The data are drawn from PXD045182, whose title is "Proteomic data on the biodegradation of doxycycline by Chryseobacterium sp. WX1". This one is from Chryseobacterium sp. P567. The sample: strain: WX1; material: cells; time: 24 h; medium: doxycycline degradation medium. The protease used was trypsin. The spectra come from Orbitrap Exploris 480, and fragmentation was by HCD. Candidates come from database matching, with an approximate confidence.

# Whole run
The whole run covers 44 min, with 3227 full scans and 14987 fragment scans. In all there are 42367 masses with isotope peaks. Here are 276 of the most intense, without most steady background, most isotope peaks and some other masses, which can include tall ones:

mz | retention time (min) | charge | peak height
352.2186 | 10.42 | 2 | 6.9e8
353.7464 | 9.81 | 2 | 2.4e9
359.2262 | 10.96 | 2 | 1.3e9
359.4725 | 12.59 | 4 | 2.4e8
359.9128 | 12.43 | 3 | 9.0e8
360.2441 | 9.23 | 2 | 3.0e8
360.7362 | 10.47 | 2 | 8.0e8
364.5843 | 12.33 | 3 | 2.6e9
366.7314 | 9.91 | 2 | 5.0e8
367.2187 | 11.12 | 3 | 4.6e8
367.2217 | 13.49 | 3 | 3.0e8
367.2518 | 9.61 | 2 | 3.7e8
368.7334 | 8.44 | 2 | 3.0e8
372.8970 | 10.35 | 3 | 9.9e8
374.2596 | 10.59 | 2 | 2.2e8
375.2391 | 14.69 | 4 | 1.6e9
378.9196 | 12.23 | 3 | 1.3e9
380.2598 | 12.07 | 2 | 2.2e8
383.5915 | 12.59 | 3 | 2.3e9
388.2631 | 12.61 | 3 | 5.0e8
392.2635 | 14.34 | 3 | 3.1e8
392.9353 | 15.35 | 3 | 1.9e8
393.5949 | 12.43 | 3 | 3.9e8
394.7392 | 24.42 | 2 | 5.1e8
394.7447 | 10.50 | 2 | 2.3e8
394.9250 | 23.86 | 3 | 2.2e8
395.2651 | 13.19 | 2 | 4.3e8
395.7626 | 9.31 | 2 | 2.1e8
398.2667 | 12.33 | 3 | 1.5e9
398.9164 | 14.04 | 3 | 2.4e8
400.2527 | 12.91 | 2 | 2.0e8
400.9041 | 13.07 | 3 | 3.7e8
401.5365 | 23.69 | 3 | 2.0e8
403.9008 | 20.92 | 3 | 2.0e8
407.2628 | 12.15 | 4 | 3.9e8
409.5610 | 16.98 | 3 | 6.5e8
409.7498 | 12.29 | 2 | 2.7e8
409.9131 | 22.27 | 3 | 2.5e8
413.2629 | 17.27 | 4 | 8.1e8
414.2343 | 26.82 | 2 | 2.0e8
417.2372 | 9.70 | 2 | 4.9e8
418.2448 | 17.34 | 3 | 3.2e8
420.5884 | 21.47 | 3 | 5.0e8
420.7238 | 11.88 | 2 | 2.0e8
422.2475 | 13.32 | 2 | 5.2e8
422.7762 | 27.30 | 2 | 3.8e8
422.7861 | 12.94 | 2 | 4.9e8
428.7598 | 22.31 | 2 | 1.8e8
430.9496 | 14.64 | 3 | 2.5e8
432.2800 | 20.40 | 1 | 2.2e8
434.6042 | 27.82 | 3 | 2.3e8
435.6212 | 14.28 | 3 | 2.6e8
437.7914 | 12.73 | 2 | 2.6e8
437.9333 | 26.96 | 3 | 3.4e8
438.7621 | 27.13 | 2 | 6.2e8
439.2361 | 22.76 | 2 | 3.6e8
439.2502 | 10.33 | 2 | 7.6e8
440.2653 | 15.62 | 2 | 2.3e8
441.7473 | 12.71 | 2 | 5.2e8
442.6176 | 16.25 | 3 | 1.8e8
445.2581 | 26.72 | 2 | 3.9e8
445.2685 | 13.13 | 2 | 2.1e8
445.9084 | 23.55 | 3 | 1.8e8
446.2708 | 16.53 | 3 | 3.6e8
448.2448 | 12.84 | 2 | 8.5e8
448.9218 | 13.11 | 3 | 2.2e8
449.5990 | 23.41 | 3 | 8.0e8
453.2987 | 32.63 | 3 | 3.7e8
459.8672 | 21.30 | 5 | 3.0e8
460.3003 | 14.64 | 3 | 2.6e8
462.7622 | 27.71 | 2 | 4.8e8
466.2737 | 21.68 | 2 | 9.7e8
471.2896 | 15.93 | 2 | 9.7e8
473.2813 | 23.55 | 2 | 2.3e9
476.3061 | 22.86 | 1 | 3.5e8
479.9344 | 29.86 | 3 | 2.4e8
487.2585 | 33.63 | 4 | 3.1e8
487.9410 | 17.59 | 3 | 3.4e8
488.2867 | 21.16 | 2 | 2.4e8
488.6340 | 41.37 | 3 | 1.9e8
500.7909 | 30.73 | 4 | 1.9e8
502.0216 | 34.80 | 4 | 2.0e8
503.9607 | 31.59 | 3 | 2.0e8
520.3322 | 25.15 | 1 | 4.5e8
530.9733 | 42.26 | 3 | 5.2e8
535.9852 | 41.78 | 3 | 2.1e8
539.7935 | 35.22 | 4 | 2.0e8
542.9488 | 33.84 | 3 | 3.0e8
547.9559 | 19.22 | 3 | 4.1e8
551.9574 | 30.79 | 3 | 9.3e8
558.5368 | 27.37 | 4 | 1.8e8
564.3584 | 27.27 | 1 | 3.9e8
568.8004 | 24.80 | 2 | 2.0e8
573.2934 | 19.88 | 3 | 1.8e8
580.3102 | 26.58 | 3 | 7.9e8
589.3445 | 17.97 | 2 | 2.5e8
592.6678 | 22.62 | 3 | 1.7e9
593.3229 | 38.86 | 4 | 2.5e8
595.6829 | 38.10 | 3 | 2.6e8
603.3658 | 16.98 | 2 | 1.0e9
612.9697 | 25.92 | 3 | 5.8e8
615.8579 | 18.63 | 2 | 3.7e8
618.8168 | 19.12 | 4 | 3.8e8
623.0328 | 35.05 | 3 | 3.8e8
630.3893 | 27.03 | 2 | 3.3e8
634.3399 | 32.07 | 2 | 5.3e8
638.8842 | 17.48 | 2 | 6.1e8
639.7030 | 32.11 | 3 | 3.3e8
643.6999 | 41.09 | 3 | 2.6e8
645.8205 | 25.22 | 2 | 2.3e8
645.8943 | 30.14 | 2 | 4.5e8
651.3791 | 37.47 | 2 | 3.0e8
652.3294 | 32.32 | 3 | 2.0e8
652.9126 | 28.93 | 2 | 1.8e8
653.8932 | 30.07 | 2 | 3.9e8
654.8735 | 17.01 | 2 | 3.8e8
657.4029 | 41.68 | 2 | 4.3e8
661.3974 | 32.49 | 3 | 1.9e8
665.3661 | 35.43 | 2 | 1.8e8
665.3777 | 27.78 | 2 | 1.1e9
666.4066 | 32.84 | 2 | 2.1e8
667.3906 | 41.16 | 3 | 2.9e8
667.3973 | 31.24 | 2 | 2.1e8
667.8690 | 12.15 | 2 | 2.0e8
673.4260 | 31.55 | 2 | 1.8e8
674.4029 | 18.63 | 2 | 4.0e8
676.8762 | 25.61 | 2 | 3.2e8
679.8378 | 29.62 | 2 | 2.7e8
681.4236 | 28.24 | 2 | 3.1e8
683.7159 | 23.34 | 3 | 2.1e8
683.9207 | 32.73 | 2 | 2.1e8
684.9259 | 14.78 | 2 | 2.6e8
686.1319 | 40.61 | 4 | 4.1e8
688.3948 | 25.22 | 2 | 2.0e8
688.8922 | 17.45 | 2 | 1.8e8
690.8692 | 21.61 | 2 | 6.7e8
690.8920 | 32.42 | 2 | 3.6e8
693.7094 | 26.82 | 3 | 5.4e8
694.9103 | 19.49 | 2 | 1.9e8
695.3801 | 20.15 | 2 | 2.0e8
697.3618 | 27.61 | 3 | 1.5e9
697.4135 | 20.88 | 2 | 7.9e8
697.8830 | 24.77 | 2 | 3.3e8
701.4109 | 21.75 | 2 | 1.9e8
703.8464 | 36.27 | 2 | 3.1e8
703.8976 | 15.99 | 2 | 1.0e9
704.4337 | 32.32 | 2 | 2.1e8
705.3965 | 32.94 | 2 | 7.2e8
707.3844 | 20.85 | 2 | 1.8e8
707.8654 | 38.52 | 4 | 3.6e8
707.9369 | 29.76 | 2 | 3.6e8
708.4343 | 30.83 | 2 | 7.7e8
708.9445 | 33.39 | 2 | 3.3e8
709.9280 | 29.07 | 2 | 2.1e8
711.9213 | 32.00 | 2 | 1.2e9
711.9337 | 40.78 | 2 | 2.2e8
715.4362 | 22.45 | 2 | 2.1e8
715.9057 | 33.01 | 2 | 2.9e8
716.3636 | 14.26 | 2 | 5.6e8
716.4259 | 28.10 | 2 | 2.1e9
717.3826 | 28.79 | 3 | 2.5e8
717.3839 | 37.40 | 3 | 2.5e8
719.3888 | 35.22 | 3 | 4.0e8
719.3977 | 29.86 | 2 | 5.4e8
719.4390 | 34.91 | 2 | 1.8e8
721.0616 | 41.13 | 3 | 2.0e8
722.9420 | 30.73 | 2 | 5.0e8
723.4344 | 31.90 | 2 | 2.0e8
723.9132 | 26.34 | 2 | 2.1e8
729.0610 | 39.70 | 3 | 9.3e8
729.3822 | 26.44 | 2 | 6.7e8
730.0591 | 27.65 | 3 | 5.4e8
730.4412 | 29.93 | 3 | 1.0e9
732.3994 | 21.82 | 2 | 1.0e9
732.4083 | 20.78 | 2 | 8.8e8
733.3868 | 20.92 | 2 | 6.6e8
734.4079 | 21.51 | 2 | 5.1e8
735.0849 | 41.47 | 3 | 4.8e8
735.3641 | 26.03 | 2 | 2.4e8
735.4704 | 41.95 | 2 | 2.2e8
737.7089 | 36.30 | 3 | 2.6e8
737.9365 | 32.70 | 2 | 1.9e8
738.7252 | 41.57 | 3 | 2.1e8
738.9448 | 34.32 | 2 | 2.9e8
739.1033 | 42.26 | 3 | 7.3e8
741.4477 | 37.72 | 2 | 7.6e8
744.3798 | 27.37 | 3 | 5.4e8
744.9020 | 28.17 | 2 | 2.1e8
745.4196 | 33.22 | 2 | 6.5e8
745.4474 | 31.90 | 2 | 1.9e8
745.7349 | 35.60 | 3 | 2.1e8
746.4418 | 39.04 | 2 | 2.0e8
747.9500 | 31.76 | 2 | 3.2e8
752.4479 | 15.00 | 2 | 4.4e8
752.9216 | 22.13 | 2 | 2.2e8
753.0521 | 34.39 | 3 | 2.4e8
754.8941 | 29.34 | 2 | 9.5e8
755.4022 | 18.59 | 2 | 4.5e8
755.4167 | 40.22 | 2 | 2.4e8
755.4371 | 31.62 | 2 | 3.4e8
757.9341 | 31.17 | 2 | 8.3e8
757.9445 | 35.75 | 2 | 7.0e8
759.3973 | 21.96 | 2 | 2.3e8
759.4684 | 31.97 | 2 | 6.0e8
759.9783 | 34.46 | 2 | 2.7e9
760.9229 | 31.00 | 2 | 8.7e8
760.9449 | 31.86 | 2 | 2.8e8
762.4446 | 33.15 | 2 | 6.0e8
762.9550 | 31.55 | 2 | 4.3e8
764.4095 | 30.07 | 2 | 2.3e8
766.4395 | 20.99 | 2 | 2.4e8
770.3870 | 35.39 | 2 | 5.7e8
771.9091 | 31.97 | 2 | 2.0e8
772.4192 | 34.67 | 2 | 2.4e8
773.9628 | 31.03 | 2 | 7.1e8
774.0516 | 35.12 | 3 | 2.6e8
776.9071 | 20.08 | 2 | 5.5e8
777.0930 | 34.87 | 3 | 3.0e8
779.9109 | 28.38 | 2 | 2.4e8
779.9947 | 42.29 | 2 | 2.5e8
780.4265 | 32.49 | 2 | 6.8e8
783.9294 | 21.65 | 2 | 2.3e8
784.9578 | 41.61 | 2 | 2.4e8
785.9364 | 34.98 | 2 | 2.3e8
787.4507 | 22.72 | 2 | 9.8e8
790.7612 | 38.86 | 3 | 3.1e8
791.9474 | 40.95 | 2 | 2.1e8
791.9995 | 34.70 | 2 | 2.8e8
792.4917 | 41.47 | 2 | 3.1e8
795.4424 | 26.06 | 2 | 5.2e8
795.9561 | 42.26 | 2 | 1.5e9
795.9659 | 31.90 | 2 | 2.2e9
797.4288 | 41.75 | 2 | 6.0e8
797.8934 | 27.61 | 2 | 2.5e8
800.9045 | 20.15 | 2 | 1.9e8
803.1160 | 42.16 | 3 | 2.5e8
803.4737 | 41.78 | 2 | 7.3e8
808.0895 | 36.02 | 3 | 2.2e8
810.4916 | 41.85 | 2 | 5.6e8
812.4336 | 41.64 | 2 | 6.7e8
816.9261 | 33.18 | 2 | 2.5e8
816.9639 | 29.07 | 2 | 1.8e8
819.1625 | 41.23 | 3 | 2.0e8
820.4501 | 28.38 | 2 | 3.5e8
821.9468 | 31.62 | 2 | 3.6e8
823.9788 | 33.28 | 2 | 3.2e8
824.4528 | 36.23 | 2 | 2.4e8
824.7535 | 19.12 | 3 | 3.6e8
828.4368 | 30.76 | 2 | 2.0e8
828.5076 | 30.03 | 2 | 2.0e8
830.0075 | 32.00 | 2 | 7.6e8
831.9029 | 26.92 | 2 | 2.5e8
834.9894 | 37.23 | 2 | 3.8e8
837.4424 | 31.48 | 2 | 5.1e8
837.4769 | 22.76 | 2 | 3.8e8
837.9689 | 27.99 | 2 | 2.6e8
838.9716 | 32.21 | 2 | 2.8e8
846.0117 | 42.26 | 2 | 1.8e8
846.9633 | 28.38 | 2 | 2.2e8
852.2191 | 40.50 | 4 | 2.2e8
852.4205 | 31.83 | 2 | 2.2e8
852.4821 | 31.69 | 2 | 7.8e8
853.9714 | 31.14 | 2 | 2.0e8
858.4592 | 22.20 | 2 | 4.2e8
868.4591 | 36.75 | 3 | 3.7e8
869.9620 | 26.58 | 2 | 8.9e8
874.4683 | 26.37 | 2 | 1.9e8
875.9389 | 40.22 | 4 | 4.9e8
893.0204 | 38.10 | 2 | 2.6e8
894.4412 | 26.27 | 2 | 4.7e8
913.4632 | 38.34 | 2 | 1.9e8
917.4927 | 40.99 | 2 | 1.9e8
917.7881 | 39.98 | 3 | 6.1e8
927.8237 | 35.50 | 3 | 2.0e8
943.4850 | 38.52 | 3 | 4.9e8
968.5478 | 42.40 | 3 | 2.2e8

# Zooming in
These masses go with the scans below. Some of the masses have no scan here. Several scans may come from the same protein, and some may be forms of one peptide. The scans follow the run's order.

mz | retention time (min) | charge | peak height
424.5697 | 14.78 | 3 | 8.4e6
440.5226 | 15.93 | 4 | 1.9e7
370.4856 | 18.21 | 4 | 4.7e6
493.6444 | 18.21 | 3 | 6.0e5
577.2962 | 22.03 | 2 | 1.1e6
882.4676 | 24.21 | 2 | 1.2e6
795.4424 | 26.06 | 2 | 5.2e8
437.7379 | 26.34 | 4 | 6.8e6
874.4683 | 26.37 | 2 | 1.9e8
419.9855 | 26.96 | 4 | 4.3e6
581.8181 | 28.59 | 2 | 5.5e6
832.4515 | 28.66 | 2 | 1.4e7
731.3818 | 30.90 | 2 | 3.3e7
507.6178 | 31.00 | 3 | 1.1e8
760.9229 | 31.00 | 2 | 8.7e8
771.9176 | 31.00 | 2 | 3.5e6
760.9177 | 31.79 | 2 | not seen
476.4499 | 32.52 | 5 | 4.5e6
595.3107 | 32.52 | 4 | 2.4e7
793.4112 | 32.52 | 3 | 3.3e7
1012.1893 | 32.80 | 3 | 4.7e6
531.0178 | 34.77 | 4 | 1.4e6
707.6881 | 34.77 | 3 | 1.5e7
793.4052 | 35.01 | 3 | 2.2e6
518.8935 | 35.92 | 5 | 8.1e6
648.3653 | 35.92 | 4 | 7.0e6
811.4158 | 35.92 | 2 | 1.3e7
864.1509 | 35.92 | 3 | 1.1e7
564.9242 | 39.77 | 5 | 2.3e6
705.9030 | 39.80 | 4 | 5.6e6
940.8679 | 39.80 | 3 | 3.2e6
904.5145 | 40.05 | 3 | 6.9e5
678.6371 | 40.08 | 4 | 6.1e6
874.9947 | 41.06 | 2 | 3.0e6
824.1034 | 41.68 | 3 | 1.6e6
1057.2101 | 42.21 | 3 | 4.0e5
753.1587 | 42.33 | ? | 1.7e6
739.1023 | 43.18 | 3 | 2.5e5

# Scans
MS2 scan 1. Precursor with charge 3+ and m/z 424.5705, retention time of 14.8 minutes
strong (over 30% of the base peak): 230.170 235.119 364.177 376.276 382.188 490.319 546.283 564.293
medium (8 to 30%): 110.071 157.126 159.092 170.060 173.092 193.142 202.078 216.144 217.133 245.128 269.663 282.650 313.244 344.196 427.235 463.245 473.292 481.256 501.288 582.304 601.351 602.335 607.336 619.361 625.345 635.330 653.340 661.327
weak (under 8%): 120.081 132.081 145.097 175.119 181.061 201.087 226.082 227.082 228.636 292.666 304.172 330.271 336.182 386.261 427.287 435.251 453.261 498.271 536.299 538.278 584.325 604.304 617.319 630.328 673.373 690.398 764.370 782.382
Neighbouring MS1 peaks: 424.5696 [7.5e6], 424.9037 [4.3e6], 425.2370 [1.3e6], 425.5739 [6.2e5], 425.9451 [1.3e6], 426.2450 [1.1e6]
Assignments: 376.28 (y1 +K(+229.16)) | 490.32 (y2 +N) | 619.36 (y3 +E) | 690.40 (y4 +A) | 235.12 (b2 +HP) | 382.19 (b3 +F) | 481.26 (b4 +V) | 582.30 (b5 +T) | 653.34 (b6 +A) | 782.38 (b7 +E) | 473.29 (y2-17) | 601.35 (y3-18) | 602.34 (y3-17) | 673.37 (y4-17) | 364.18 (b3-18) | 463.25 (b4-18) | 564.29 (b5-18) | 282.65 (b5-18(2+)) | 635.33 (b6-18) | 764.37 (b7-18) | 453.26 (a4) | 625.35 (a6) | 145.10 (internal-TA-28) | 173.09 (internal-TA) | 201.09 (internal-AE) | 217.13 (internal-PF-28) | 245.13 (internal-PF) | 344.20 (internal-PFV) | 110.07 (imm. H) | 120.08 (imm. F) | 230.17 (whole tag)
Leading candidate: HPFVTAENK(+229.16) [0.99]

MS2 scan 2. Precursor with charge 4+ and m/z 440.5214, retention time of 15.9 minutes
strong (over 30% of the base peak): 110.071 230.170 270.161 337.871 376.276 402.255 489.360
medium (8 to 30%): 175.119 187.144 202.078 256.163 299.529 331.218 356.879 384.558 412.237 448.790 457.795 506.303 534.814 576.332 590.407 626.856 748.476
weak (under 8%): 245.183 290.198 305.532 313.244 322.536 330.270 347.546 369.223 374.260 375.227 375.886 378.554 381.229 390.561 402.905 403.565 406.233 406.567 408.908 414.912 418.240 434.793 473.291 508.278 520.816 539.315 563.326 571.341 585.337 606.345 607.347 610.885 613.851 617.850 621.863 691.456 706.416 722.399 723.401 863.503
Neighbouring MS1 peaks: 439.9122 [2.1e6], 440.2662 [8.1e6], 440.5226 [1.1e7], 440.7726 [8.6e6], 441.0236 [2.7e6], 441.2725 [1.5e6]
Assignments: 376.28 (y1 +K(+229.16)) | 489.36 (y2 +L) | 245.18 (y2(2+)) | 590.41 (y3 +T) | 691.46 (y4 +T) | 748.48 (y5 +G) | 863.50 (y6 +N(+0.98)) | 610.89 (y7(2+) +K(+229.16)) | 331.22 (b1 +(+229.16)-T) | 402.26 (b2 +A) | 539.32 (b3 +H) | 270.16 (b3(2+)) | 448.79 (b4(2+) +K(+229.16)) | 299.53 (b4(3+)) | 506.30 (b5(2+) +N(+0.98)) | 337.87 (b5(3+)) | 534.81 (b6(2+) +G) | 356.88 (b6(3+)) | 585.34 (b7(2+) +T) | 390.56 (b7(3+)) | 706.42 (y9-17(2+)) | 576.33 (b7-18(2+)) | 626.86 (b8-18(2+)) | 374.26 (a2) | 473.29 (internal-K(+229.16)N(+0.98)) | 110.07 (imm. H) | 230.17 (whole tag)
Leading candidate: (+229.16)-TAHK(+229.16)N(+0.98)GTTLK(+229.16) [0.99]

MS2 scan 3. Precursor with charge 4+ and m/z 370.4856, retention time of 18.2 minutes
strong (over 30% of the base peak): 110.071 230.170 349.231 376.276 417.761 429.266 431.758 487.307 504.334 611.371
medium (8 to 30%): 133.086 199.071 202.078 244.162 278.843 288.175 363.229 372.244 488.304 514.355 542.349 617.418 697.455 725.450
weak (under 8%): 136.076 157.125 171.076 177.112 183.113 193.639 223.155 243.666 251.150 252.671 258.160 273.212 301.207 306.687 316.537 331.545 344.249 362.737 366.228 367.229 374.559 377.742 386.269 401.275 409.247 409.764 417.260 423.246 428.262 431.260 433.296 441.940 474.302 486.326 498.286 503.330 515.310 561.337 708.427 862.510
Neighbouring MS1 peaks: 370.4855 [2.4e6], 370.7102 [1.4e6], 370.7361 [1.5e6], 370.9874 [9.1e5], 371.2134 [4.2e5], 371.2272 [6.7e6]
Assignments: 376.28 (y1 +K(+229.16)) | 504.33 (y2 +Q) | 252.67 (y2(2+)) | 617.42 (y3 +I) | 377.74 (y4(2+) +H) | 386.27 (b1 +(+229.16)-R) | 193.64 (b1(2+)) | 515.31 (b2 +E) | 258.16 (b2(2+)) | 306.69 (b3(2+) +P) | 725.45 (b4 +I) | 363.23 (b4(2+)) | 862.51 (b5 +H) | 431.76 (b5(2+)) | 288.18 (b5(3+)) | 488.30 (b6(2+) +I) | 486.33 (y2-18) | 487.31 (y2-17) | 474.30 (y6-17(2+)) | 498.29 (b2-17) | 708.43 (b4-17) | 423.25 (b5-17(2+)) | 697.46 (a4) | 366.23 (p-17(4+)) | 223.16 (internal-IH-28) | 251.15 (internal-IH) | 110.07 (imm. H) | 230.17 (whole tag)
Leading candidate: (+229.16)-REPIHIQK(+229.16) [0.99]

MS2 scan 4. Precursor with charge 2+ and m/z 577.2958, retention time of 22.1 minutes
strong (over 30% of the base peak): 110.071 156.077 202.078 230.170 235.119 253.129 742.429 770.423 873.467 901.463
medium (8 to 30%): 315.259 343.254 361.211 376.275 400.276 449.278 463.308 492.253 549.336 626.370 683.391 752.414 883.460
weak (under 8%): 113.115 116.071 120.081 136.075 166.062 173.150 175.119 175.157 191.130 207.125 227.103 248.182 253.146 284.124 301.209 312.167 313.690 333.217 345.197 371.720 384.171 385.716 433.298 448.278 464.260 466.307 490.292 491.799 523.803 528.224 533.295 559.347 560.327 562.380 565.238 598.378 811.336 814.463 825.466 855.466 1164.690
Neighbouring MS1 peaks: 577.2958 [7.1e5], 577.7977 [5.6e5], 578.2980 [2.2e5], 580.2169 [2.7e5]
Assignments: 156.08 (y1 +H) | 253.13 (y2 +P) | 384.17 (y3 +M) | 528.22 (y5 +GS) | 811.34 (y8 +GPE) | 343.25 (b1 +(+229.16)-I) | 400.28 (b2 +G) | 626.37 (b4 +PE) | 683.39 (b5 +G) | 770.42 (b6 +S) | 901.46 (b7 +M) | 235.12 (y2-18) | 752.41 (b6-18) | 883.46 (b7-18) | 315.26 (a1) | 598.38 (a4) | 742.43 (a6) | 873.47 (a7) | 227.10 (internal-PE) | 284.12 (internal-GPE) | 110.07 (imm. H) | 230.17 (whole tag)
Leading candidate: (+229.16)-IGPEGSMPH [0.99]

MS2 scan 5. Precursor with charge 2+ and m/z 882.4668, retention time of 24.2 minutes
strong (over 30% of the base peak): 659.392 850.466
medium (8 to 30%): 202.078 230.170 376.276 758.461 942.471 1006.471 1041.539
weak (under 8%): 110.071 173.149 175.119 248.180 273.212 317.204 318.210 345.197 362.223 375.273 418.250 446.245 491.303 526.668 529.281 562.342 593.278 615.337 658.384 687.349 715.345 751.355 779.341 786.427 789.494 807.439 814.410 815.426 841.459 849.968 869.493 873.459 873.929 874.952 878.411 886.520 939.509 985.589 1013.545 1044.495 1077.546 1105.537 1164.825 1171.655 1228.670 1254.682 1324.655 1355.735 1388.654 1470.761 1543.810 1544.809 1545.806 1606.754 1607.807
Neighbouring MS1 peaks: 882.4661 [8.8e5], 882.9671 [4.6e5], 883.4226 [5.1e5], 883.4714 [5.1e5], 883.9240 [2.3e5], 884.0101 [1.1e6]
Assignments: 376.28 (y1 +K(+229.16)) | 491.30 (y2 +D) | 562.34 (y3 +A) | 659.39 (y4 +P) | 758.46 (y5 +V) | 886.52 (y6 +Q) | 985.59 (y7 +V) | 1171.66 (y9 +GE) | 345.20 (b1 +(+229.16)-D) | 446.25 (b2 +T) | 593.28 (b3 +M(+15.99)) | 779.34 (b5 +GE) | 878.41 (b6 +V) | 1006.47 (b7 +Q) | 1105.54 (b8 +V) | 1388.65 (b11 +PAD) | 869.49 (y6-17) | 1254.68 (y10-64) | 1355.74 (y11-64) | 529.28 (b3-64) | 715.35 (b5-64) | 814.41 (b6-64) | 942.47 (b7-64) | 1041.54 (b8-64) | 1324.66 (b11-64) | 317.20 (a1) | 418.25 (a2) | 751.36 (a5) | 1077.55 (a8) | 850.47 (p-64(2+)) | 873.46 (p-18(2+)) | 230.17 (whole tag)
Leading candidate: (+229.16)-DTM(+15.99)GEVQVPADK(+229.16) [0.99]

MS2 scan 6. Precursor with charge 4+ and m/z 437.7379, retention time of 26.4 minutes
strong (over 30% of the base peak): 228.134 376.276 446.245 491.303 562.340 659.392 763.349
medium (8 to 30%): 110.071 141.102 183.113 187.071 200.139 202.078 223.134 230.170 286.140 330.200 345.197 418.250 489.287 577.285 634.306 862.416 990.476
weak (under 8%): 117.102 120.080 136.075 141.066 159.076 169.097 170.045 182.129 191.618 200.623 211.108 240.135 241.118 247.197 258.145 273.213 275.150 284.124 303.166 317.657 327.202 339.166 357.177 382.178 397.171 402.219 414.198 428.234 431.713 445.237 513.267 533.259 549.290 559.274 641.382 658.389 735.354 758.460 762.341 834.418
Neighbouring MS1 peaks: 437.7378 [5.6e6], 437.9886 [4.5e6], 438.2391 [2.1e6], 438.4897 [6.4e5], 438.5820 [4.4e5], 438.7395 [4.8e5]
Compared with scan 5, this peptide measures about 16.00 Da lighter. Recurring here: that scan's b1, b2, y1, y2, y3, y4 and y5. Moved by the same mass: that scan's b3 to 577.29, b5 to 763.35, b6 to 862.42, b7 to 990.48.
Assignments: 376.28 (y1 +K(+229.16)) | 491.30 (y2 +D) | 562.34 (y3 +A) | 659.39 (y4 +P) | 330.20 (y4(2+)) | 758.46 (y5 +V) | 345.20 (b1 +(+229.16)-D) | 446.25 (b2 +T) | 577.29 (b3 +M) | 634.31 (b4 +G) | 763.35 (b5 +E) | 862.42 (b6 +V) | 990.48 (b7 +Q) | 641.38 (y4-18) | 428.23 (b2-18) | 559.27 (b3-18) | 418.25 (a2) | 549.29 (a3) | 735.35 (a5) | 834.42 (a6) | 141.10 (internal-PA-28) | 159.08 (internal-GE-28) | 169.10 (internal-PA) | 187.07 (internal-GE) | 200.14 (internal-VQ-28) | 228.13 (internal-VQ) | 284.12 (internal-PAD) | 286.14 (internal-GEV) | 327.20 (internal-VQV) | 339.17 (internal-EVQ-18) | 357.18 (internal-EVQ) | 414.20 (internal-GEVQ) | 230.17 (whole tag)
Leading candidate: (+229.16)-DTMGEVQVPADK(+229.16) [0.99]

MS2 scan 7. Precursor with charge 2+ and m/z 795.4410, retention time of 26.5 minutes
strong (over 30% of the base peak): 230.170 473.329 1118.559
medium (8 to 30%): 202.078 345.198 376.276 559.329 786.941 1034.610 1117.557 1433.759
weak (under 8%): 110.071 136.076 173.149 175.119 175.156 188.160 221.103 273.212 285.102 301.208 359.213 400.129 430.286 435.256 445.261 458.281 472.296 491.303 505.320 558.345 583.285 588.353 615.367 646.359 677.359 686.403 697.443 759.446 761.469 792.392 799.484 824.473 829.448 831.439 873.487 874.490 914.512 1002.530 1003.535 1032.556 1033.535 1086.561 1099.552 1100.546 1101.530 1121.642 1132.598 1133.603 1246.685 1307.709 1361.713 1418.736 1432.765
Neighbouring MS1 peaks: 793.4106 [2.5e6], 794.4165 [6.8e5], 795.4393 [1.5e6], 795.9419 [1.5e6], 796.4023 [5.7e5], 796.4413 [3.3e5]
Assignments: 376.28 (y1 +K(+229.16)) | 473.33 (y2 +P) | 588.35 (y3 +D) | 831.44 (y5 +NE) | 1132.60 (y8 +TSL) | 345.20 (b1 +(+229.16)-D) | 458.28 (b2 +I) | 559.33 (b3 +T) | 646.36 (b4 +S) | 759.45 (b5 +L) | 873.49 (b6 +N) | 1002.53 (b7 +E) | 1117.56 (b8 +D) | 1099.55 (b8-18) | 430.29 (a2) | 230.17 (whole tag) | 1133.60 (y8 13C)
Leading candidate: (+229.16)-DITSLNEDPK(+229.16) [0.50] / (+229.16)-DLTSLNEDPK(+229.16) [0.50]

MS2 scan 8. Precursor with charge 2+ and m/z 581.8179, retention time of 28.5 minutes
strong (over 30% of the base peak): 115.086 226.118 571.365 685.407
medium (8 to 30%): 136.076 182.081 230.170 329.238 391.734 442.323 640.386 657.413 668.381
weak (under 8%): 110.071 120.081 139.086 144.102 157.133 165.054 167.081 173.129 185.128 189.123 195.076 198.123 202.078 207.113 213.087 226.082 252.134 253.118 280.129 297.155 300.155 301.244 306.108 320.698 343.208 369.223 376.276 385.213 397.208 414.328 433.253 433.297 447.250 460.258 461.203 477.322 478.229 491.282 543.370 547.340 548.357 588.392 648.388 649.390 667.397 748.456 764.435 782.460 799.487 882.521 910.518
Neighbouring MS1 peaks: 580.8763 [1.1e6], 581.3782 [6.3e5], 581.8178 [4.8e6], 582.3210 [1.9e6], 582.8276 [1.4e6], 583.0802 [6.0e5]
Assignments: 182.08 (y1 +Y) | 253.12 (y2 +A) | 478.23 (y4 +PQ) | 329.24 (b1 +(+229.16)-V) | 442.32 (b2 +L) | 571.37 (b3 +E) | 685.41 (b4 +N) | 782.46 (b5 +P) | 910.52 (b6 +Q) | 461.20 (y4-17) | 667.40 (b4-18) | 668.38 (b4-17) | 301.24 (a1) | 414.33 (a2) | 543.37 (a3) | 657.41 (a4) | 882.52 (a6) | 198.12 (internal-PQ-28) | 226.12 (internal-PQ) | 297.16 (internal-PQA) | 136.08 (imm. Y) | 230.17 (whole tag)
Leading candidate: (+229.16)-VLENPQAY [0.99]

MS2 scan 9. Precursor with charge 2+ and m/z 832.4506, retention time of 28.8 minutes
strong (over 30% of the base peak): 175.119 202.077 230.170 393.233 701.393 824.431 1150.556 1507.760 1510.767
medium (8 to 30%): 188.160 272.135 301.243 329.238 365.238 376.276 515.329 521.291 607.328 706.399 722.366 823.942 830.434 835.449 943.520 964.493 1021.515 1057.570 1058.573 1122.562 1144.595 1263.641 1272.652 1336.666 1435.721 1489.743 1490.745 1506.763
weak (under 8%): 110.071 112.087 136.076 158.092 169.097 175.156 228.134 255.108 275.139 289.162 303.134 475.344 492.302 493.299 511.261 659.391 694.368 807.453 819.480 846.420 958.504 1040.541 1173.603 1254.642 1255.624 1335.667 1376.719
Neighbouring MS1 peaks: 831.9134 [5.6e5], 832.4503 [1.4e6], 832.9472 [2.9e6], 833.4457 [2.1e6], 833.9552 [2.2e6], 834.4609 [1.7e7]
Assignments: 175.12 (y1 +R) | 958.50 (y8) | 1057.57 (y9 +V) | 1335.67 (y11 +YD) | 329.24 (b1 +(+229.16)-V) | 492.30 (b2 +Y) | 607.33 (b3 +D) | 706.40 (b4 +V) | 819.48 (b5 +L) | 158.09 (y1-17) | 1040.54 (y9-17) | 301.24 (a1) | 823.94 (p-17(2+)) | 112.09 (imm. R-17) | 136.08 (imm. Y) | 230.17 (whole tag) | 1058.57 (y9 13C)
Leading candidate: (+229.16)-VYDVLNQNQSVR [0.99]

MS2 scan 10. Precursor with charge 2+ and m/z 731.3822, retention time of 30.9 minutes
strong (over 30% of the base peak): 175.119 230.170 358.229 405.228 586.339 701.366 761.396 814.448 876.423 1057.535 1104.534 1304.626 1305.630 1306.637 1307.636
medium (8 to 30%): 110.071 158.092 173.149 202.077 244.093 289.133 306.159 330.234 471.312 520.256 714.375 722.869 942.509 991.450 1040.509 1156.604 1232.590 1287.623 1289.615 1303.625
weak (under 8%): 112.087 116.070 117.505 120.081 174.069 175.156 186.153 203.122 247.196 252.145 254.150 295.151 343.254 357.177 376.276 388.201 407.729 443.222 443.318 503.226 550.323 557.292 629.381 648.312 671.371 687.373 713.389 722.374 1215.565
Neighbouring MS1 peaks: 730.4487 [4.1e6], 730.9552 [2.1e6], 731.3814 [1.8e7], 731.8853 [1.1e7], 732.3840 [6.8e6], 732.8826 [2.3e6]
Assignments: 175.12 (y1 +R) | 306.16 (y2 +M) | 405.23 (y3 +V) | 520.26 (y4 +D) | 648.31 (y5 +Q) | 761.40 (y6 +I) | 876.42 (y7 +D) | 991.45 (y8 +D) | 1104.53 (y9 +I) | 358.23 (b1 +(+229.16)-Q) | 471.31 (b2 +I) | 586.34 (b3 +D) | 701.37 (b4 +D) | 814.45 (b5 +I) | 942.51 (b6 +Q) | 1057.54 (b7 +D) | 1156.60 (b8 +V) | 158.09 (y1-17) | 289.13 (y2-17) | 388.20 (y3-17) | 503.23 (y4-17) | 1040.51 (b7-17) | 330.23 (a1) | 443.32 (a2) | 722.37 (p-18(2+)) | 722.87 (p-17(2+)) | 244.09 (internal-QD) | 357.18 (internal-DIQ) | 112.09 (imm. R-17) | 230.17 (whole tag)
Leading candidate: (+229.16)-QIDDIQDVMR [0.99]

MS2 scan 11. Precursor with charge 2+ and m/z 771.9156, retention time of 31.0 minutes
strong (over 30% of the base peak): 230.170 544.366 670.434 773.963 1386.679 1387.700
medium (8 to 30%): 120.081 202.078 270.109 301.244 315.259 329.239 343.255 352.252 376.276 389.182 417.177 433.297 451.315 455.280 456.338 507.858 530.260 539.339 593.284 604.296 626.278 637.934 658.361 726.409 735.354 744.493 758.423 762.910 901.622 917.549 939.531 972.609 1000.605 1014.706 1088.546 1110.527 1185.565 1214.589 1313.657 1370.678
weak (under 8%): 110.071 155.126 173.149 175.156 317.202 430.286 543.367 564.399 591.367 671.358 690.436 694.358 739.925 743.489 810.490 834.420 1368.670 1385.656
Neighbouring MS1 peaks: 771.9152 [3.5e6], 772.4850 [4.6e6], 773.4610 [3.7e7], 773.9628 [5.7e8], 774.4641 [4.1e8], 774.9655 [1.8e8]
Assignments: 376.28 (y1 +K(+229.16)) | 433.30 (y2 +G) | 810.49 (y5 +ILE(+21.98)) | 939.53 (y6 +E) | 1214.59 (y8 +C(+57.02)D) | 329.24 (b1 +(+229.16)-V) | 604.30 (b3 +C(+57.02)D) | 1110.53 (b7) | 301.24 (a1) | 762.91 (p-18(2+)) | 230.17 (whole tag)
Leading candidate: (+229.16)-VC(+57.02)DEILEGK(+229.16) with a sodium ion in place of a proton (+21.982 Da) (unlocalised) [0.40]

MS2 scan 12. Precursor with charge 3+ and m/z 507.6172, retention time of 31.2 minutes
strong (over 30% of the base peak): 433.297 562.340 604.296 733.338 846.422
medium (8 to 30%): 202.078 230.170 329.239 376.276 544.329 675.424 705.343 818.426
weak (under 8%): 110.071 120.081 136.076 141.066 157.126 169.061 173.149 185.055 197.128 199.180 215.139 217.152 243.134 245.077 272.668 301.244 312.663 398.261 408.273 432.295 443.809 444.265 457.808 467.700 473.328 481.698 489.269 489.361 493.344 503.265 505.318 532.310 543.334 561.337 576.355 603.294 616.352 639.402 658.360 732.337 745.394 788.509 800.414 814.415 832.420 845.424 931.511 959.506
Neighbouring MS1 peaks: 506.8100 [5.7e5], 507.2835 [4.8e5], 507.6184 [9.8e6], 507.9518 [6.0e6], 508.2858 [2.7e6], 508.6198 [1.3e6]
Assignments: 376.28 (y1 +K(+229.16)) | 433.30 (y2 +G) | 217.15 (y2(2+)) | 562.34 (y3 +E) | 675.42 (y4 +L) | 788.51 (y5 +I) | 329.24 (b1 +(+229.16)-V) | 489.27 (b2 +C(+57.02)) | 604.30 (b3 +D) | 733.34 (b4 +E) | 846.42 (b5 +I) | 959.51 (b6 +L) | 544.33 (y3-18) | 272.67 (y3-18(2+)) | 301.24 (a1) | 705.34 (a4) | 818.43 (a5) | 931.51 (a6) | 215.14 (internal-EI-28) | 243.13 (internal-EI) | 245.08 (internal-DE) | 230.17 (whole tag)
Leading candidate: (+229.16)-VC(+57.02)DEILEGK(+229.16) [0.99]

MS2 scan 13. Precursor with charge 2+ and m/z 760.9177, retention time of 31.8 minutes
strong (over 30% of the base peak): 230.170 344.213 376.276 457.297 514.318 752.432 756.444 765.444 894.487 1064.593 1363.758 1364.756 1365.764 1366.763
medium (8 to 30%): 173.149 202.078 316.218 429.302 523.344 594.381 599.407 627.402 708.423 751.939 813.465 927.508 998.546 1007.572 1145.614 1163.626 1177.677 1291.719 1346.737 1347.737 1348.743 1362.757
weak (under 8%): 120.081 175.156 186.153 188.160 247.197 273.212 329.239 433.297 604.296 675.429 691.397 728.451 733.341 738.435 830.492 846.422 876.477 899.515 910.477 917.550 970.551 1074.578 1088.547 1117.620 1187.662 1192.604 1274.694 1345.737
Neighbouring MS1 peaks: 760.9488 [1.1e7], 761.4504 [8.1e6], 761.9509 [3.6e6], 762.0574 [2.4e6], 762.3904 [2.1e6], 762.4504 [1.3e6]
Assignments: 376.28 (y1 +K(+229.16)) | 433.30 (y2 +G) | 675.43 (y4 +LE) | 917.55 (y6 +EI) | 1192.60 (y8 +C(+57.02)D) | 329.24 (b1 +(+229.16)-V) | 604.30 (b3 +C(+57.02)D) | 733.34 (b4 +E) | 846.42 (b5 +I) | 1088.55 (b7 +LE) | 230.17 (whole tag)
Leading candidate: (+229.16)-VC(+57.02)DEILEGK(+229.16) [0.30]

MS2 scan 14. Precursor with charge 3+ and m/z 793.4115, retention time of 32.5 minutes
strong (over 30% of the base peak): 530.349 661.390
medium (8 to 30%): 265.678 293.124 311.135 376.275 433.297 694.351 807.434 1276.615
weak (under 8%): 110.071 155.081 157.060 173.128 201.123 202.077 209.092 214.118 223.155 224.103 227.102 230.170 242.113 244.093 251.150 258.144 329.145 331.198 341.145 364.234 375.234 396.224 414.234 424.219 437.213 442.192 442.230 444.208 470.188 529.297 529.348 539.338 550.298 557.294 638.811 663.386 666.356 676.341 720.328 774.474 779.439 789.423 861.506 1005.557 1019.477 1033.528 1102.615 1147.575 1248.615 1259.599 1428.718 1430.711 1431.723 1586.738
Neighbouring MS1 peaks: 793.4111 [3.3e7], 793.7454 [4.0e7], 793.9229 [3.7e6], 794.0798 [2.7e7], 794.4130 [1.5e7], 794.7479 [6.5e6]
Assignments: 376.28 (y1 +K(+229.16)) | 433.30 (y2 +G) | 530.35 (y3 +P) | 265.68 (y3(2+)) | 661.39 (y4 +M) | 331.20 (y4(2+)) | 774.47 (y5 +I) | 861.51 (y6 +S) | 1005.56 (y8 +GS) | 1102.62 (y9 +P) | 258.14 (b3 +SGI) | 444.21 (b5 +GE) | 557.29 (b6 +I) | 694.35 (b7 +H) | 807.43 (b8 +I) | 1033.53 (b10 +PE) | 1147.58 (b11 +N) | 1276.62 (b12 +E) | 638.81 (b12(2+)) | 676.34 (b7-18) | 789.42 (b8-18) | 1259.60 (b12-17) | 1586.74 (b16-18) | 529.30 (a6) | 666.36 (a7) | 779.44 (a8) | 1248.62 (a12) | 155.08 (internal-PG) | 173.13 (internal-SI-28) | 201.12 (internal-SI) | 209.09 (internal-PE-18) | 223.16 (internal-IH-28) | 224.10 (internal-PGS-18) | 227.10 (internal-PE) | 242.11 (internal-PGS) | 244.09 (internal-EN) | 251.15 (internal-IH) | 329.15 (internal-PGSS) | 341.15 (internal-PEN) | 364.23 (internal-IHI) | 437.21 (internal-GEIH) | 442.23 (internal-PGSSI) | 470.19 (internal-PENE) | 110.07 (imm. H) | 230.17 (whole tag)
Leading candidate: SGIGEIHIPENEPGSSIMPGK(+229.16) [0.99]

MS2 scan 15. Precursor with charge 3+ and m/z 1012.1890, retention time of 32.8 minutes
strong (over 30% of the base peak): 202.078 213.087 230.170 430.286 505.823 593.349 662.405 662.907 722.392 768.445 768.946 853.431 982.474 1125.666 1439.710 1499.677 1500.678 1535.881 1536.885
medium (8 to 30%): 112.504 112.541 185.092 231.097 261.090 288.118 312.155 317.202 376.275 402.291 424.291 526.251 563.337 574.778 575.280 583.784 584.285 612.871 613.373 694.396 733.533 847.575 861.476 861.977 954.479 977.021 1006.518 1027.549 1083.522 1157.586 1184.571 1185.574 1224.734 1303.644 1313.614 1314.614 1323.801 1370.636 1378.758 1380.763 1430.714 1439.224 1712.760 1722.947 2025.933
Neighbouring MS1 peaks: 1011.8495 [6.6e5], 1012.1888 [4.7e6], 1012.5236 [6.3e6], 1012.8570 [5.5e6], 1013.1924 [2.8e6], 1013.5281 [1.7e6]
Assignments: 376.28 (y1 +K(+229.16)) | 733.53 (y2 +K(+229.16)) | 847.58 (y3 +N) | 424.29 (y3(2+)) | 505.82 (y4(2+) +Y) | 1125.67 (y5 +D) | 563.34 (y5(2+)) | 1224.73 (y6 +V) | 612.87 (y6(2+)) | 1323.80 (y7 +V) | 662.41 (y7(2+)) | 1535.88 (y9 +PD) | 768.45 (y9(2+)) | 861.48 (y11(2+) +GE) | 317.20 (b1 +(+229.16)-S) | 430.29 (b2 +L) | 593.35 (b3 +Y) | 722.39 (b4 +E) | 1083.52 (b7 +M(+15.99)E(+14.02)A) | 1184.57 (b8 +T) | 1313.61 (b9 +E) | 1370.64 (b10 +G) | 1499.68 (b11 +E) | 402.29 (a2) | 694.40 (a4) | 1006.52 (p-17(3+)) | 185.09 (internal-PD-28) | 213.09 (internal-PD) | 231.10 (internal-TE) | 288.12 (internal-TEG) | 312.16 (internal-PDV) | 526.25 (internal-PDVVD) | 230.17 (whole tag) | 613.37 (y6(2+) 13C) | 662.91 (y7(2+) 13C) | 768.95 (y9(2+) 13C) | 861.98 (y11(2+) 13C) | 1185.57 (b8 13C) | 1314.61 (b9 13C) | 1500.68 (b11 13C) | 1536.89 (y9 13C)
Leading candidate: (+229.16)-SLYEM(+15.99)E(+14.02)ATEGEPDVVDYNK(+229.16)K(+229.16) [0.85]

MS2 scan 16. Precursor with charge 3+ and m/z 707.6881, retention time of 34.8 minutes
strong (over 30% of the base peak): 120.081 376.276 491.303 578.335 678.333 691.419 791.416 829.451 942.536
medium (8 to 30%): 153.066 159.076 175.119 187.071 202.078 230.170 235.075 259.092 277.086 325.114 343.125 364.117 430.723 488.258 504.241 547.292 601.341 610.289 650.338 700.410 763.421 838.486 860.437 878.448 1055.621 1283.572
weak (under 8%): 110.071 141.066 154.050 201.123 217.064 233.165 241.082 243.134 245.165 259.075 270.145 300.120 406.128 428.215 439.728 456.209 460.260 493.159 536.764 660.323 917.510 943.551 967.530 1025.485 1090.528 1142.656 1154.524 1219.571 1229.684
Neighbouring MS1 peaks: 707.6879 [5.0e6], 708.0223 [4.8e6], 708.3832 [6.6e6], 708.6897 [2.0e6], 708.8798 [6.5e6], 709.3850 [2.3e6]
Assignments: 376.28 (y1 +K(+229.16)) | 491.30 (y2 +D) | 578.34 (y3 +S) | 691.42 (y4 +L) | 838.49 (y5 +F) | 967.53 (y6 +E) | 460.26 (b2 +(+229.16)-TE) | 547.29 (b3 +S) | 678.33 (b4 +M) | 791.42 (b5 +I) | 878.45 (b6 +S) | 1025.49 (b7 +M(+15.99)) | 1154.52 (b8 +E) | 1283.57 (b9 +E) | 660.32 (b4-18) | 860.44 (b6-18) | 1090.53 (b8-64) | 1219.57 (b9-64) | 650.34 (a4) | 763.42 (a5) | 201.12 (internal-IS) | 217.06 (internal-SM(+15.99)-18) | 235.08 (internal-SM(+15.99)) | 241.08 (internal-EE-18) | 259.08 (internal-M(+15.99)E-18) | 259.09 (internal-EE) | 277.09 (internal-M(+15.99)E) | 364.12 (internal-SM(+15.99)E) | 406.13 (internal-M(+15.99)EE) | 493.16 (internal-SM(+15.99)EE) | 120.08 (imm. F) | 230.17 (whole tag)
Leading candidate: (+229.16)-TESMISM(+15.99)EEFLSDK(+229.16) [0.99]

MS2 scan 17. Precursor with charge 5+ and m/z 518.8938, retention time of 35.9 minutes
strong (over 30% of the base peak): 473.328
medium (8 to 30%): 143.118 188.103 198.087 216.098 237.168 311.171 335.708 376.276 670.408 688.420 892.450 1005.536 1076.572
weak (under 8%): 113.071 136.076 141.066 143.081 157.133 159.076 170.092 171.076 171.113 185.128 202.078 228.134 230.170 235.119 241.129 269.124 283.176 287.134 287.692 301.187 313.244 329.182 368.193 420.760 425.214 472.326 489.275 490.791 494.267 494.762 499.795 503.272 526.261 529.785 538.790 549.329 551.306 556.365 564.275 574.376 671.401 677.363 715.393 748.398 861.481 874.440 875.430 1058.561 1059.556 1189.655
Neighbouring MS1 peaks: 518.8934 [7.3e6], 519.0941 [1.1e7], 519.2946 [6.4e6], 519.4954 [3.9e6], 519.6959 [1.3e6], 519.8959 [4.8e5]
Assignments: 376.28 (y1 +K(+229.16)) | 473.33 (y2 +P) | 237.17 (y2(2+)) | 574.38 (y3 +T) | 287.69 (y3(2+)) | 688.42 (y4 +N) | 216.10 (b2 +NT) | 329.18 (b3 +L) | 892.45 (b8) | 1005.54 (b9 +L) | 503.27 (b9(2+)) | 1076.57 (b10 +A) | 538.79 (b10(2+)) | 1189.66 (b11 +L) | 1059.56 (b22(2+)) | 556.37 (y3-18) | 670.41 (y4-18) | 335.71 (y4-18(2+)) | 420.76 (y6-18(2+)) | 499.80 (y8-18(2+)) | 549.33 (y9-18(2+)) | 198.09 (b2-18) | 311.17 (b3-18) | 874.44 (b8-18) | 875.43 (b8-17) | 494.27 (b9-18(2+)) | 494.76 (b9-17(2+)) | 1058.56 (b10-18) | 529.79 (b10-18(2+)) | 188.10 (a2) | 301.19 (a3) | 141.07 (internal-GT-18) | 143.12 (internal-LG-28) | 157.13 (internal-LA-28) | 159.08 (internal-GT) | 171.11 (internal-LG) | 185.13 (internal-LA) | 228.13 (internal-LN) | 235.12 (internal-PH) | 287.13 (internal-GGTA) | 564.28 (internal-PHLSE) | 677.36 (internal-PHLSEL) | 230.17 (whole tag)
Leading candidate: NTLPHLSELALGGTAVGTGLNTPK(+229.16) [0.90]

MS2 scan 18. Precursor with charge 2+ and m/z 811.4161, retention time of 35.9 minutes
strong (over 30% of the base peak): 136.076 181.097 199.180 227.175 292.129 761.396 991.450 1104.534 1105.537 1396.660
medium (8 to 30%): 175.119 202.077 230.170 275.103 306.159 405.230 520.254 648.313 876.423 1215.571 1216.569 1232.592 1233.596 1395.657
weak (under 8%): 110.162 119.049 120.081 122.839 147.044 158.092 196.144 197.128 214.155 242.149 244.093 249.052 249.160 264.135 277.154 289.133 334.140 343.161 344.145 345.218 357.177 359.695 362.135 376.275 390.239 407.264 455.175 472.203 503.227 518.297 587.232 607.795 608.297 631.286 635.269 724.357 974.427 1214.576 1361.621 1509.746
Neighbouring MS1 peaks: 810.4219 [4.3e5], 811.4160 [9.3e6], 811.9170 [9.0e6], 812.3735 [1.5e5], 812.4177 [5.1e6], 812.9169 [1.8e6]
Against scan 10, the neutral mass is about 160.07 Da heavier. Shared peaks include scan 10's y2, y3, y4, y5, y6, y7, y8 and y9. Moved by the same mass: scan 10's b1 to 518.30 (b4 here).
Assignments: 175.12 (y1 +R) | 306.16 (y2 +M) | 405.23 (y3 +V) | 520.25 (y4 +D) | 648.31 (y5 +Q) | 761.40 (y6 +I) | 876.42 (y7 +D) | 991.45 (y8 +D) | 1104.53 (y9 +I) | 1232.59 (y10 +Q) | 1395.66 (y11 +Y) | 227.18 (b2 +II) | 390.24 (b3 +Y) | 518.30 (b4 +Q) | 158.09 (y1-17) | 289.13 (y2-17) | 503.23 (y4-17) | 631.29 (y5-17) | 974.43 (y8-17) | 1214.58 (y10-18) | 1215.57 (y10-17) | 607.80 (y10-18(2+)) | 199.18 (a2) | 214.16 (internal-QI-28) | 242.15 (internal-QI) | 244.09 (internal-QD) | 249.16 (internal-IY-28) | 264.14 (internal-YQ-28) | 277.15 (internal-IY) | 292.13 (internal-YQ) | 343.16 (internal-QDV) | 344.15 (internal-IDD) | 357.18 (internal-QID) | 472.20 (internal-QIDD) | 136.08 (imm. Y) | 608.30 (y10-18(2+) 13C) | 1105.54 (y9 13C) | 1216.57 (y10-17 13C)
Leading candidate: IIYQIDDIQDVMR [0.99]

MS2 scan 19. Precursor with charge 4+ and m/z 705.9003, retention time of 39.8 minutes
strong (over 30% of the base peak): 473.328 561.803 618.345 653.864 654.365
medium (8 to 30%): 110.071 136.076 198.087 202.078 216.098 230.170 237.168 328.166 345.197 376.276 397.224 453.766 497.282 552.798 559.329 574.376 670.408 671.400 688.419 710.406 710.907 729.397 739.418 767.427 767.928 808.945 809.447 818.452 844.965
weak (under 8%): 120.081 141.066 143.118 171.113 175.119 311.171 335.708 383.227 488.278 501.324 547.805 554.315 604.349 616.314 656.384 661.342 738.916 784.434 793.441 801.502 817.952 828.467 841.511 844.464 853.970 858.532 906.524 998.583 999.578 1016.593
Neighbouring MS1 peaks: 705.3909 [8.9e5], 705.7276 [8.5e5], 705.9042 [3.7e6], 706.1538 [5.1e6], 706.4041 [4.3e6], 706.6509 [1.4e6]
Compared with scan 17, the neutral mass is about 230.14 Da heavier. Shared peaks include that scan's y1, y2, y2(2+), y3 and y4. Shifted by that mass, divided by the ion's charge: scan 17's b3 to 559.33, b9(2+) to 618.35, b10(2+) to 653.86.
Assignments: 376.28 (y1 +K(+229.16)) | 473.33 (y2 +P) | 237.17 (y2(2+)) | 574.38 (y3 +T) | 688.42 (y4 +N) | 801.50 (y5 +L) | 858.53 (y6 +G) | 1016.59 (y8 +GT) | 345.20 (b1 +(+229.16)-N(+0.98)) | 559.33 (b3 +TL) | 656.38 (b4 +P) | 793.44 (b5 +H) | 397.22 (b5(2+)) | 906.52 (b6 +L) | 453.77 (b6(2+)) | 497.28 (b7(2+) +S) | 561.80 (b8(2+) +E) | 618.35 (b9(2+) +L) | 653.86 (b10(2+) +A) | 710.41 (b11(2+) +L) | 738.92 (b12(2+) +G) | 767.43 (b13(2+) +G) | 817.95 (b14(2+) +T) | 670.41 (y4-18) | 335.71 (y4-18(2+)) | 998.58 (y8-18) | 488.28 (b7-18(2+)) | 552.80 (b8-18(2+)) | 808.95 (b14-18(2+)) | 844.46 (b15-18(2+)) | 143.12 (internal-LG-28) | 171.11 (internal-LG) | 198.09 (internal-NT-18) | 216.10 (internal-NT) | 110.07 (imm. H) | 230.17 (whole tag) | 654.37 (b10(2+) 13C) | 710.91 (b11(2+) 13C) | 767.93 (b13(2+) 13C) | 809.45 (b14-18(2+) 13C) | 818.45 (b14(2+) 13C)
Leading candidate: (+229.16)-N(+0.98)TLPHLSELALGGTAVGTGLNTPK(+229.16) [0.99]

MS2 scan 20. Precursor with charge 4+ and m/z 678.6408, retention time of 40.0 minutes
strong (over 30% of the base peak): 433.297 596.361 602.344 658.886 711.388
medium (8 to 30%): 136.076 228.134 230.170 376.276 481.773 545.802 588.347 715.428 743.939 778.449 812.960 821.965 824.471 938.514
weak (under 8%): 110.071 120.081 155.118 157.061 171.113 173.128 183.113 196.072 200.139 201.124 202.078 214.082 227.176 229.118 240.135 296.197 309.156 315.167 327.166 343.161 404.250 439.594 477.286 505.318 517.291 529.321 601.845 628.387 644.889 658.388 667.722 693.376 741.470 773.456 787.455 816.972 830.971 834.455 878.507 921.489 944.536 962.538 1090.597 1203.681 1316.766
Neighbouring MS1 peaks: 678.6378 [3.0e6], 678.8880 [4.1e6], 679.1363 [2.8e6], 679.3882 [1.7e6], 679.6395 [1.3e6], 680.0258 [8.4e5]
Assignments: 376.28 (y1 +K(+229.16)) | 433.30 (y2 +G) | 596.36 (y3 +Y) | 711.39 (y4 +D) | 824.47 (y5 +I) | 938.51 (y6 +N) | 962.54 (b4) | 481.77 (b4(2+)) | 517.29 (b5(2+) +A) | 1090.60 (b6 +G) | 545.80 (b6(2+)) | 1203.68 (b7 +I) | 602.34 (b7(2+)) | 1316.77 (b8 +I) | 658.89 (b8(2+)) | 715.43 (b9(2+) +L) | 743.94 (b10(2+) +G) | 787.46 (b11(2+) +S) | 830.97 (b12(2+) +S) | 944.54 (b14(2+) +LN) | 693.38 (y4-18) | 921.49 (y6-17) | 778.45 (b11-18(2+)) | 821.97 (b12-18(2+)) | 878.51 (b13-18(2+)) | 171.11 (internal-GI) | 173.13 (internal-SL-28) | 183.11 (internal-SL-18) | 200.14 (internal-LN-28) | 201.12 (internal-SL) | 227.18 (internal-II) | 228.13 (internal-LN) | 229.12 (internal-ID) | 315.17 (internal-SLN) | 343.16 (internal-NID) | 136.08 (imm. Y) | 230.17 (whole tag)
Leading candidate: (+229.16)-K(+229.16)MEDAGIILGSSLNIDYGK(+229.16) [0.90]

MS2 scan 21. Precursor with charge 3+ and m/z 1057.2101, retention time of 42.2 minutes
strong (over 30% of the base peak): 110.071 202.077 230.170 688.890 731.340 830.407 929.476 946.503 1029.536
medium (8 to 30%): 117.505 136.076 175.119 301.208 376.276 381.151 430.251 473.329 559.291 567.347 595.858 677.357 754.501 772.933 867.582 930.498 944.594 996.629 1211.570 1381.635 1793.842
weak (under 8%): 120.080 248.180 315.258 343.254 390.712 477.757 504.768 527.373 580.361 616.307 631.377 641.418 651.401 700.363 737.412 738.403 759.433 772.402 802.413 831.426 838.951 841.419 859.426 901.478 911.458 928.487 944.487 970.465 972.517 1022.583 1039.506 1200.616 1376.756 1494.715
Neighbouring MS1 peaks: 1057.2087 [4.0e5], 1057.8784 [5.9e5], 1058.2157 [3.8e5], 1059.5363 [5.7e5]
Assignments: 175.12 (y1 +R) | 677.36 (y6) | 1381.64 (y12) | 1494.72 (y13 +I) | 1793.84 (y16 +PAM) | 343.25 (b1 +(+229.16)-I) | 527.37 (b3 +IA) | 641.42 (b4 +N) | 754.50 (b5 +L) | 867.58 (b6 +I) | 996.63 (b7 +E) | 567.35 (b8(2+) +H) | 595.86 (b9(2+) +G) | 631.38 (b10(2+) +A) | 688.89 (b11(2+) +D) | 737.41 (b12(2+) +P) | 772.93 (b13(2+) +A) | 315.26 (a1) | 381.15 (internal-HGAD) | 110.07 (imm. H) | 230.17 (whole tag)
Leading candidate: (+229.16)-IIANLIEHGADPAMITSNTWDTNTVSR [0.99]

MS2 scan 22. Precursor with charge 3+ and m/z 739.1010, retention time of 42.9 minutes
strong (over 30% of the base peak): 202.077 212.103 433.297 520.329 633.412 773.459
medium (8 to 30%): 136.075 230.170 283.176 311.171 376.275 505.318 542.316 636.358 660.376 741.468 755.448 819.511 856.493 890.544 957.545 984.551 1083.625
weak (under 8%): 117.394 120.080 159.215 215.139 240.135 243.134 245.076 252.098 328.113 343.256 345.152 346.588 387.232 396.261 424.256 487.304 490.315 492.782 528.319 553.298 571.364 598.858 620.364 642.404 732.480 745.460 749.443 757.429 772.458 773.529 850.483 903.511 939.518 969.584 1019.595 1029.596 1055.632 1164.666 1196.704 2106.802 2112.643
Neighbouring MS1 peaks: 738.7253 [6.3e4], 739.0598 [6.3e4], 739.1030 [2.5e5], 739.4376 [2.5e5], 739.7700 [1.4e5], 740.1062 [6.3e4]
Assignments: 376.28 (y1 +K(+229.16)) | 433.30 (y2 +G) | 520.33 (y3 +S) | 633.41 (y4 +I) | 732.48 (y5 +V) | 819.51 (y6 +S) | 890.54 (y7 +A) | 1019.60 (y8 +E) | 660.38 (b4) | 773.46 (b5 +I) | 984.55 (b7 +PN) | 1083.63 (b8 +V) | 1196.70 (b9 +I) | 755.45 (b5-18) | 745.46 (a5) | 1055.63 (a8) | 212.10 (internal-PN) | 215.14 (internal-TI) | 243.13 (internal-IE) | 311.17 (internal-PNV) | 424.26 (internal-IPNV) | 553.30 (internal-PNVIE) | 230.17 (whole tag)
Leading candidate: (+229.16)-ELSTIPNVIEASVISGK(+229.16) [0.98]

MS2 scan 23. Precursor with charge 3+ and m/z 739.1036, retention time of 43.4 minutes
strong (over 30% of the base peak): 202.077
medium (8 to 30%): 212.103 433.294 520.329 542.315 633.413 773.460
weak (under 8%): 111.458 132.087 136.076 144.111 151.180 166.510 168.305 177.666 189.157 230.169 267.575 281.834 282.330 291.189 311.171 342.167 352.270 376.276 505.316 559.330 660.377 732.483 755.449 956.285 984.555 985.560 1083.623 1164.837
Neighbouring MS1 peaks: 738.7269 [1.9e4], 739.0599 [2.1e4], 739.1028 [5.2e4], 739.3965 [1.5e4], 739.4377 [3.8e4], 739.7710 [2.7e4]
The same precursor as scan 22. Shared peaks include scan 22's b5, b7, b8, y1, y2, y3, y4 and y5.
Assignments: 376.28 (y1 +K(+229.16)) | 433.29 (y2 +G) | 520.33 (y3 +S) | 633.41 (y4 +I) | 732.48 (y5 +V) | 559.33 (b3 +(+229.16)-ELS) | 660.38 (b4 +T) | 773.46 (b5 +I) | 984.56 (b7 +PN) | 1083.62 (b8 +V) | 755.45 (b5-18) | 311.17 (internal-PNV) | 230.17 (whole tag) | 985.56 (b7 13C)
Leading candidate: (+229.16)-ELSTIPNVIEASVISGK(+229.16) [0.99]

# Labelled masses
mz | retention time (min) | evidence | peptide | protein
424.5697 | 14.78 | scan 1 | HPFVTAENK(+229.16) | fumC
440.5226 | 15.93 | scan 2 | (+229.16)-TAHK(+229.16)N(+0.98)GTTLK(+229.16) | fumC
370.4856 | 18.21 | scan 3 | (+229.16)-REPIHIQK(+229.16) | TonB-dependent siderophore receptor (A0A411DMP3)
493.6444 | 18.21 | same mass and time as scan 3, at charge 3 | (+229.16)-REPIHIQK(+229.16) | TonB-dependent siderophore receptor (A0A411DMP3)
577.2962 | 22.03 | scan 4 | (+229.16)-IGPEGSMPH | fumC
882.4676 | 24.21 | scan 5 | (+229.16)-DTM(+15.99)GEVQVPADK(+229.16) | fumC
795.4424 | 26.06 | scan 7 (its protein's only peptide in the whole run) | (+229.16)-DITSLNEDPK(+229.16) (I or L uncertain) | SusD/RagB family nutrient-binding outer membrane lipoprotein (A0A0N0ZWQ4) (rests on one peptide)
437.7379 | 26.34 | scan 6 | (+229.16)-DTMGEVQVPADK(+229.16) | fumC
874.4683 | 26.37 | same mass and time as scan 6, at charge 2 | (+229.16)-DTMGEVQVPADK(+229.16) | fumC
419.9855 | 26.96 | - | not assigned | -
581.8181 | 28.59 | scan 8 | (+229.16)-VLENPQAY | TonB-dependent siderophore receptor (A0A411DMP3)
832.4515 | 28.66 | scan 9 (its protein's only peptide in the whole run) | (+229.16)-VYDVLNQNQSVR | Outer membrane protein beta-barrel domain-containing protein (A0A411DJK1) (rests on one peptide)
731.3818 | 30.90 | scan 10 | (+229.16)-QIDDIQDVMR | AsnC family transcriptional regulator (A0A411DQ01)
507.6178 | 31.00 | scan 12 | (+229.16)-VC(+57.02)DEILEGK(+229.16) | fumC
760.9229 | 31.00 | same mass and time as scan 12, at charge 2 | (+229.16)-VC(+57.02)DEILEGK(+229.16) | fumC
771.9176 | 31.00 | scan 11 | (+229.16)-VC(+57.02)DEILEGK(+229.16), carrying a sodium ion in place of a proton (+21.982 Da) at an undetermined site (only a guess) | fumC, if the peptide is right
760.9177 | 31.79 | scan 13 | (+229.16)-VC(+57.02)DEILEGK(+229.16) (only a guess) | fumC, if the peptide is right
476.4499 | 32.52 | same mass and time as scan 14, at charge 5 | SGIGEIHIPENEPGSSIMPGK(+229.16) | fumC
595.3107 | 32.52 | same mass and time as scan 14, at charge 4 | SGIGEIHIPENEPGSSIMPGK(+229.16) | fumC
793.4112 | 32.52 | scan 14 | SGIGEIHIPENEPGSSIMPGK(+229.16) | fumC
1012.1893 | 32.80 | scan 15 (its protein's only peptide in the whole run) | (+229.16)-SLYEM(+15.99)E(+14.02)ATEGEPDVVDYNK(+229.16)K(+229.16) | DUF4256 domain-containing protein (A0A411DU03) (rests on one peptide)
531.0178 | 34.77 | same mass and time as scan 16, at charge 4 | (+229.16)-TESMISM(+15.99)EEFLSDK(+229.16) | AsnC family transcriptional regulator (A0A411DQ01)
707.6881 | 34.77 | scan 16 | (+229.16)-TESMISM(+15.99)EEFLSDK(+229.16) | AsnC family transcriptional regulator (A0A411DQ01)
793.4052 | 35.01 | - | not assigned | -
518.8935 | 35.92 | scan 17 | NTLPHLSELALGGTAVGTGLNTPK(+229.16) | fumC
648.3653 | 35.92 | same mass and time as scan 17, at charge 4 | NTLPHLSELALGGTAVGTGLNTPK(+229.16) | fumC
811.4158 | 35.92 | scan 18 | IIYQIDDIQDVMR | AsnC family transcriptional regulator (A0A411DQ01)
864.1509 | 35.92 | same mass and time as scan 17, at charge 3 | NTLPHLSELALGGTAVGTGLNTPK(+229.16) | fumC
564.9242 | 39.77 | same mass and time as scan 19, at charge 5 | (+229.16)-N(+0.98)TLPHLSELALGGTAVGTGLNTPK(+229.16) | fumC
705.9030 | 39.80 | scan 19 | (+229.16)-N(+0.98)TLPHLSELALGGTAVGTGLNTPK(+229.16) | fumC
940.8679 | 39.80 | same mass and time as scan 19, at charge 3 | (+229.16)-N(+0.98)TLPHLSELALGGTAVGTGLNTPK(+229.16) | fumC
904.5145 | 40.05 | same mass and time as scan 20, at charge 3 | (+229.16)-K(+229.16)MEDAGIILGSSLNIDYGK(+229.16) | AsnC family transcriptional regulator (A0A411DQ01)
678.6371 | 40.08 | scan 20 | (+229.16)-K(+229.16)MEDAGIILGSSLNIDYGK(+229.16) | AsnC family transcriptional regulator (A0A411DQ01)
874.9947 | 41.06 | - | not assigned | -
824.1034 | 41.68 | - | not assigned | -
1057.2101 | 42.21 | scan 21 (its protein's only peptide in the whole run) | (+229.16)-IIANLIEHGADPAMITSNTWDTNTVSR | Bifunctional oligoribonuclease/PAP phosphatase NrnA (A0A411DHV8) (rests on one peptide)
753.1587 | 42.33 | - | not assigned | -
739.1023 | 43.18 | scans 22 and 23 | (+229.16)-ELSTIPNVIEASVISGK(+229.16) | AsnC family transcriptional regulator (A0A411DQ01)

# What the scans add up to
- Scans 1, 2, 4, 5, 6, 12, 14, 17 and 19: 7 peptides of Fumarate hydratase class II (fumC, A0A411DP64, Chryseobacterium indologenes). These scans cover residues 8-19, 34-42, 76-84, 217-240, 256-264, 304-324 and 427-436 of its 464 residues. Scans 11 and 13 may belong here too.
- Scans 3 and 8: 2 peptides of TonB-dependent siderophore receptor (EU348_10515, A0A411DMP3, Chryseobacterium indologenes). These scans cover residues 85-92 and 137-144 of its 822 residues.
- Scans 10, 16, 18, 20, 22 and 23: 5 peptides of AsnC family transcriptional regulator (EU348_15220, A0A411DQ01, Chryseobacterium indologenes). These scans cover residues 44-62, 87-103 and 121-147 of its 156 residues.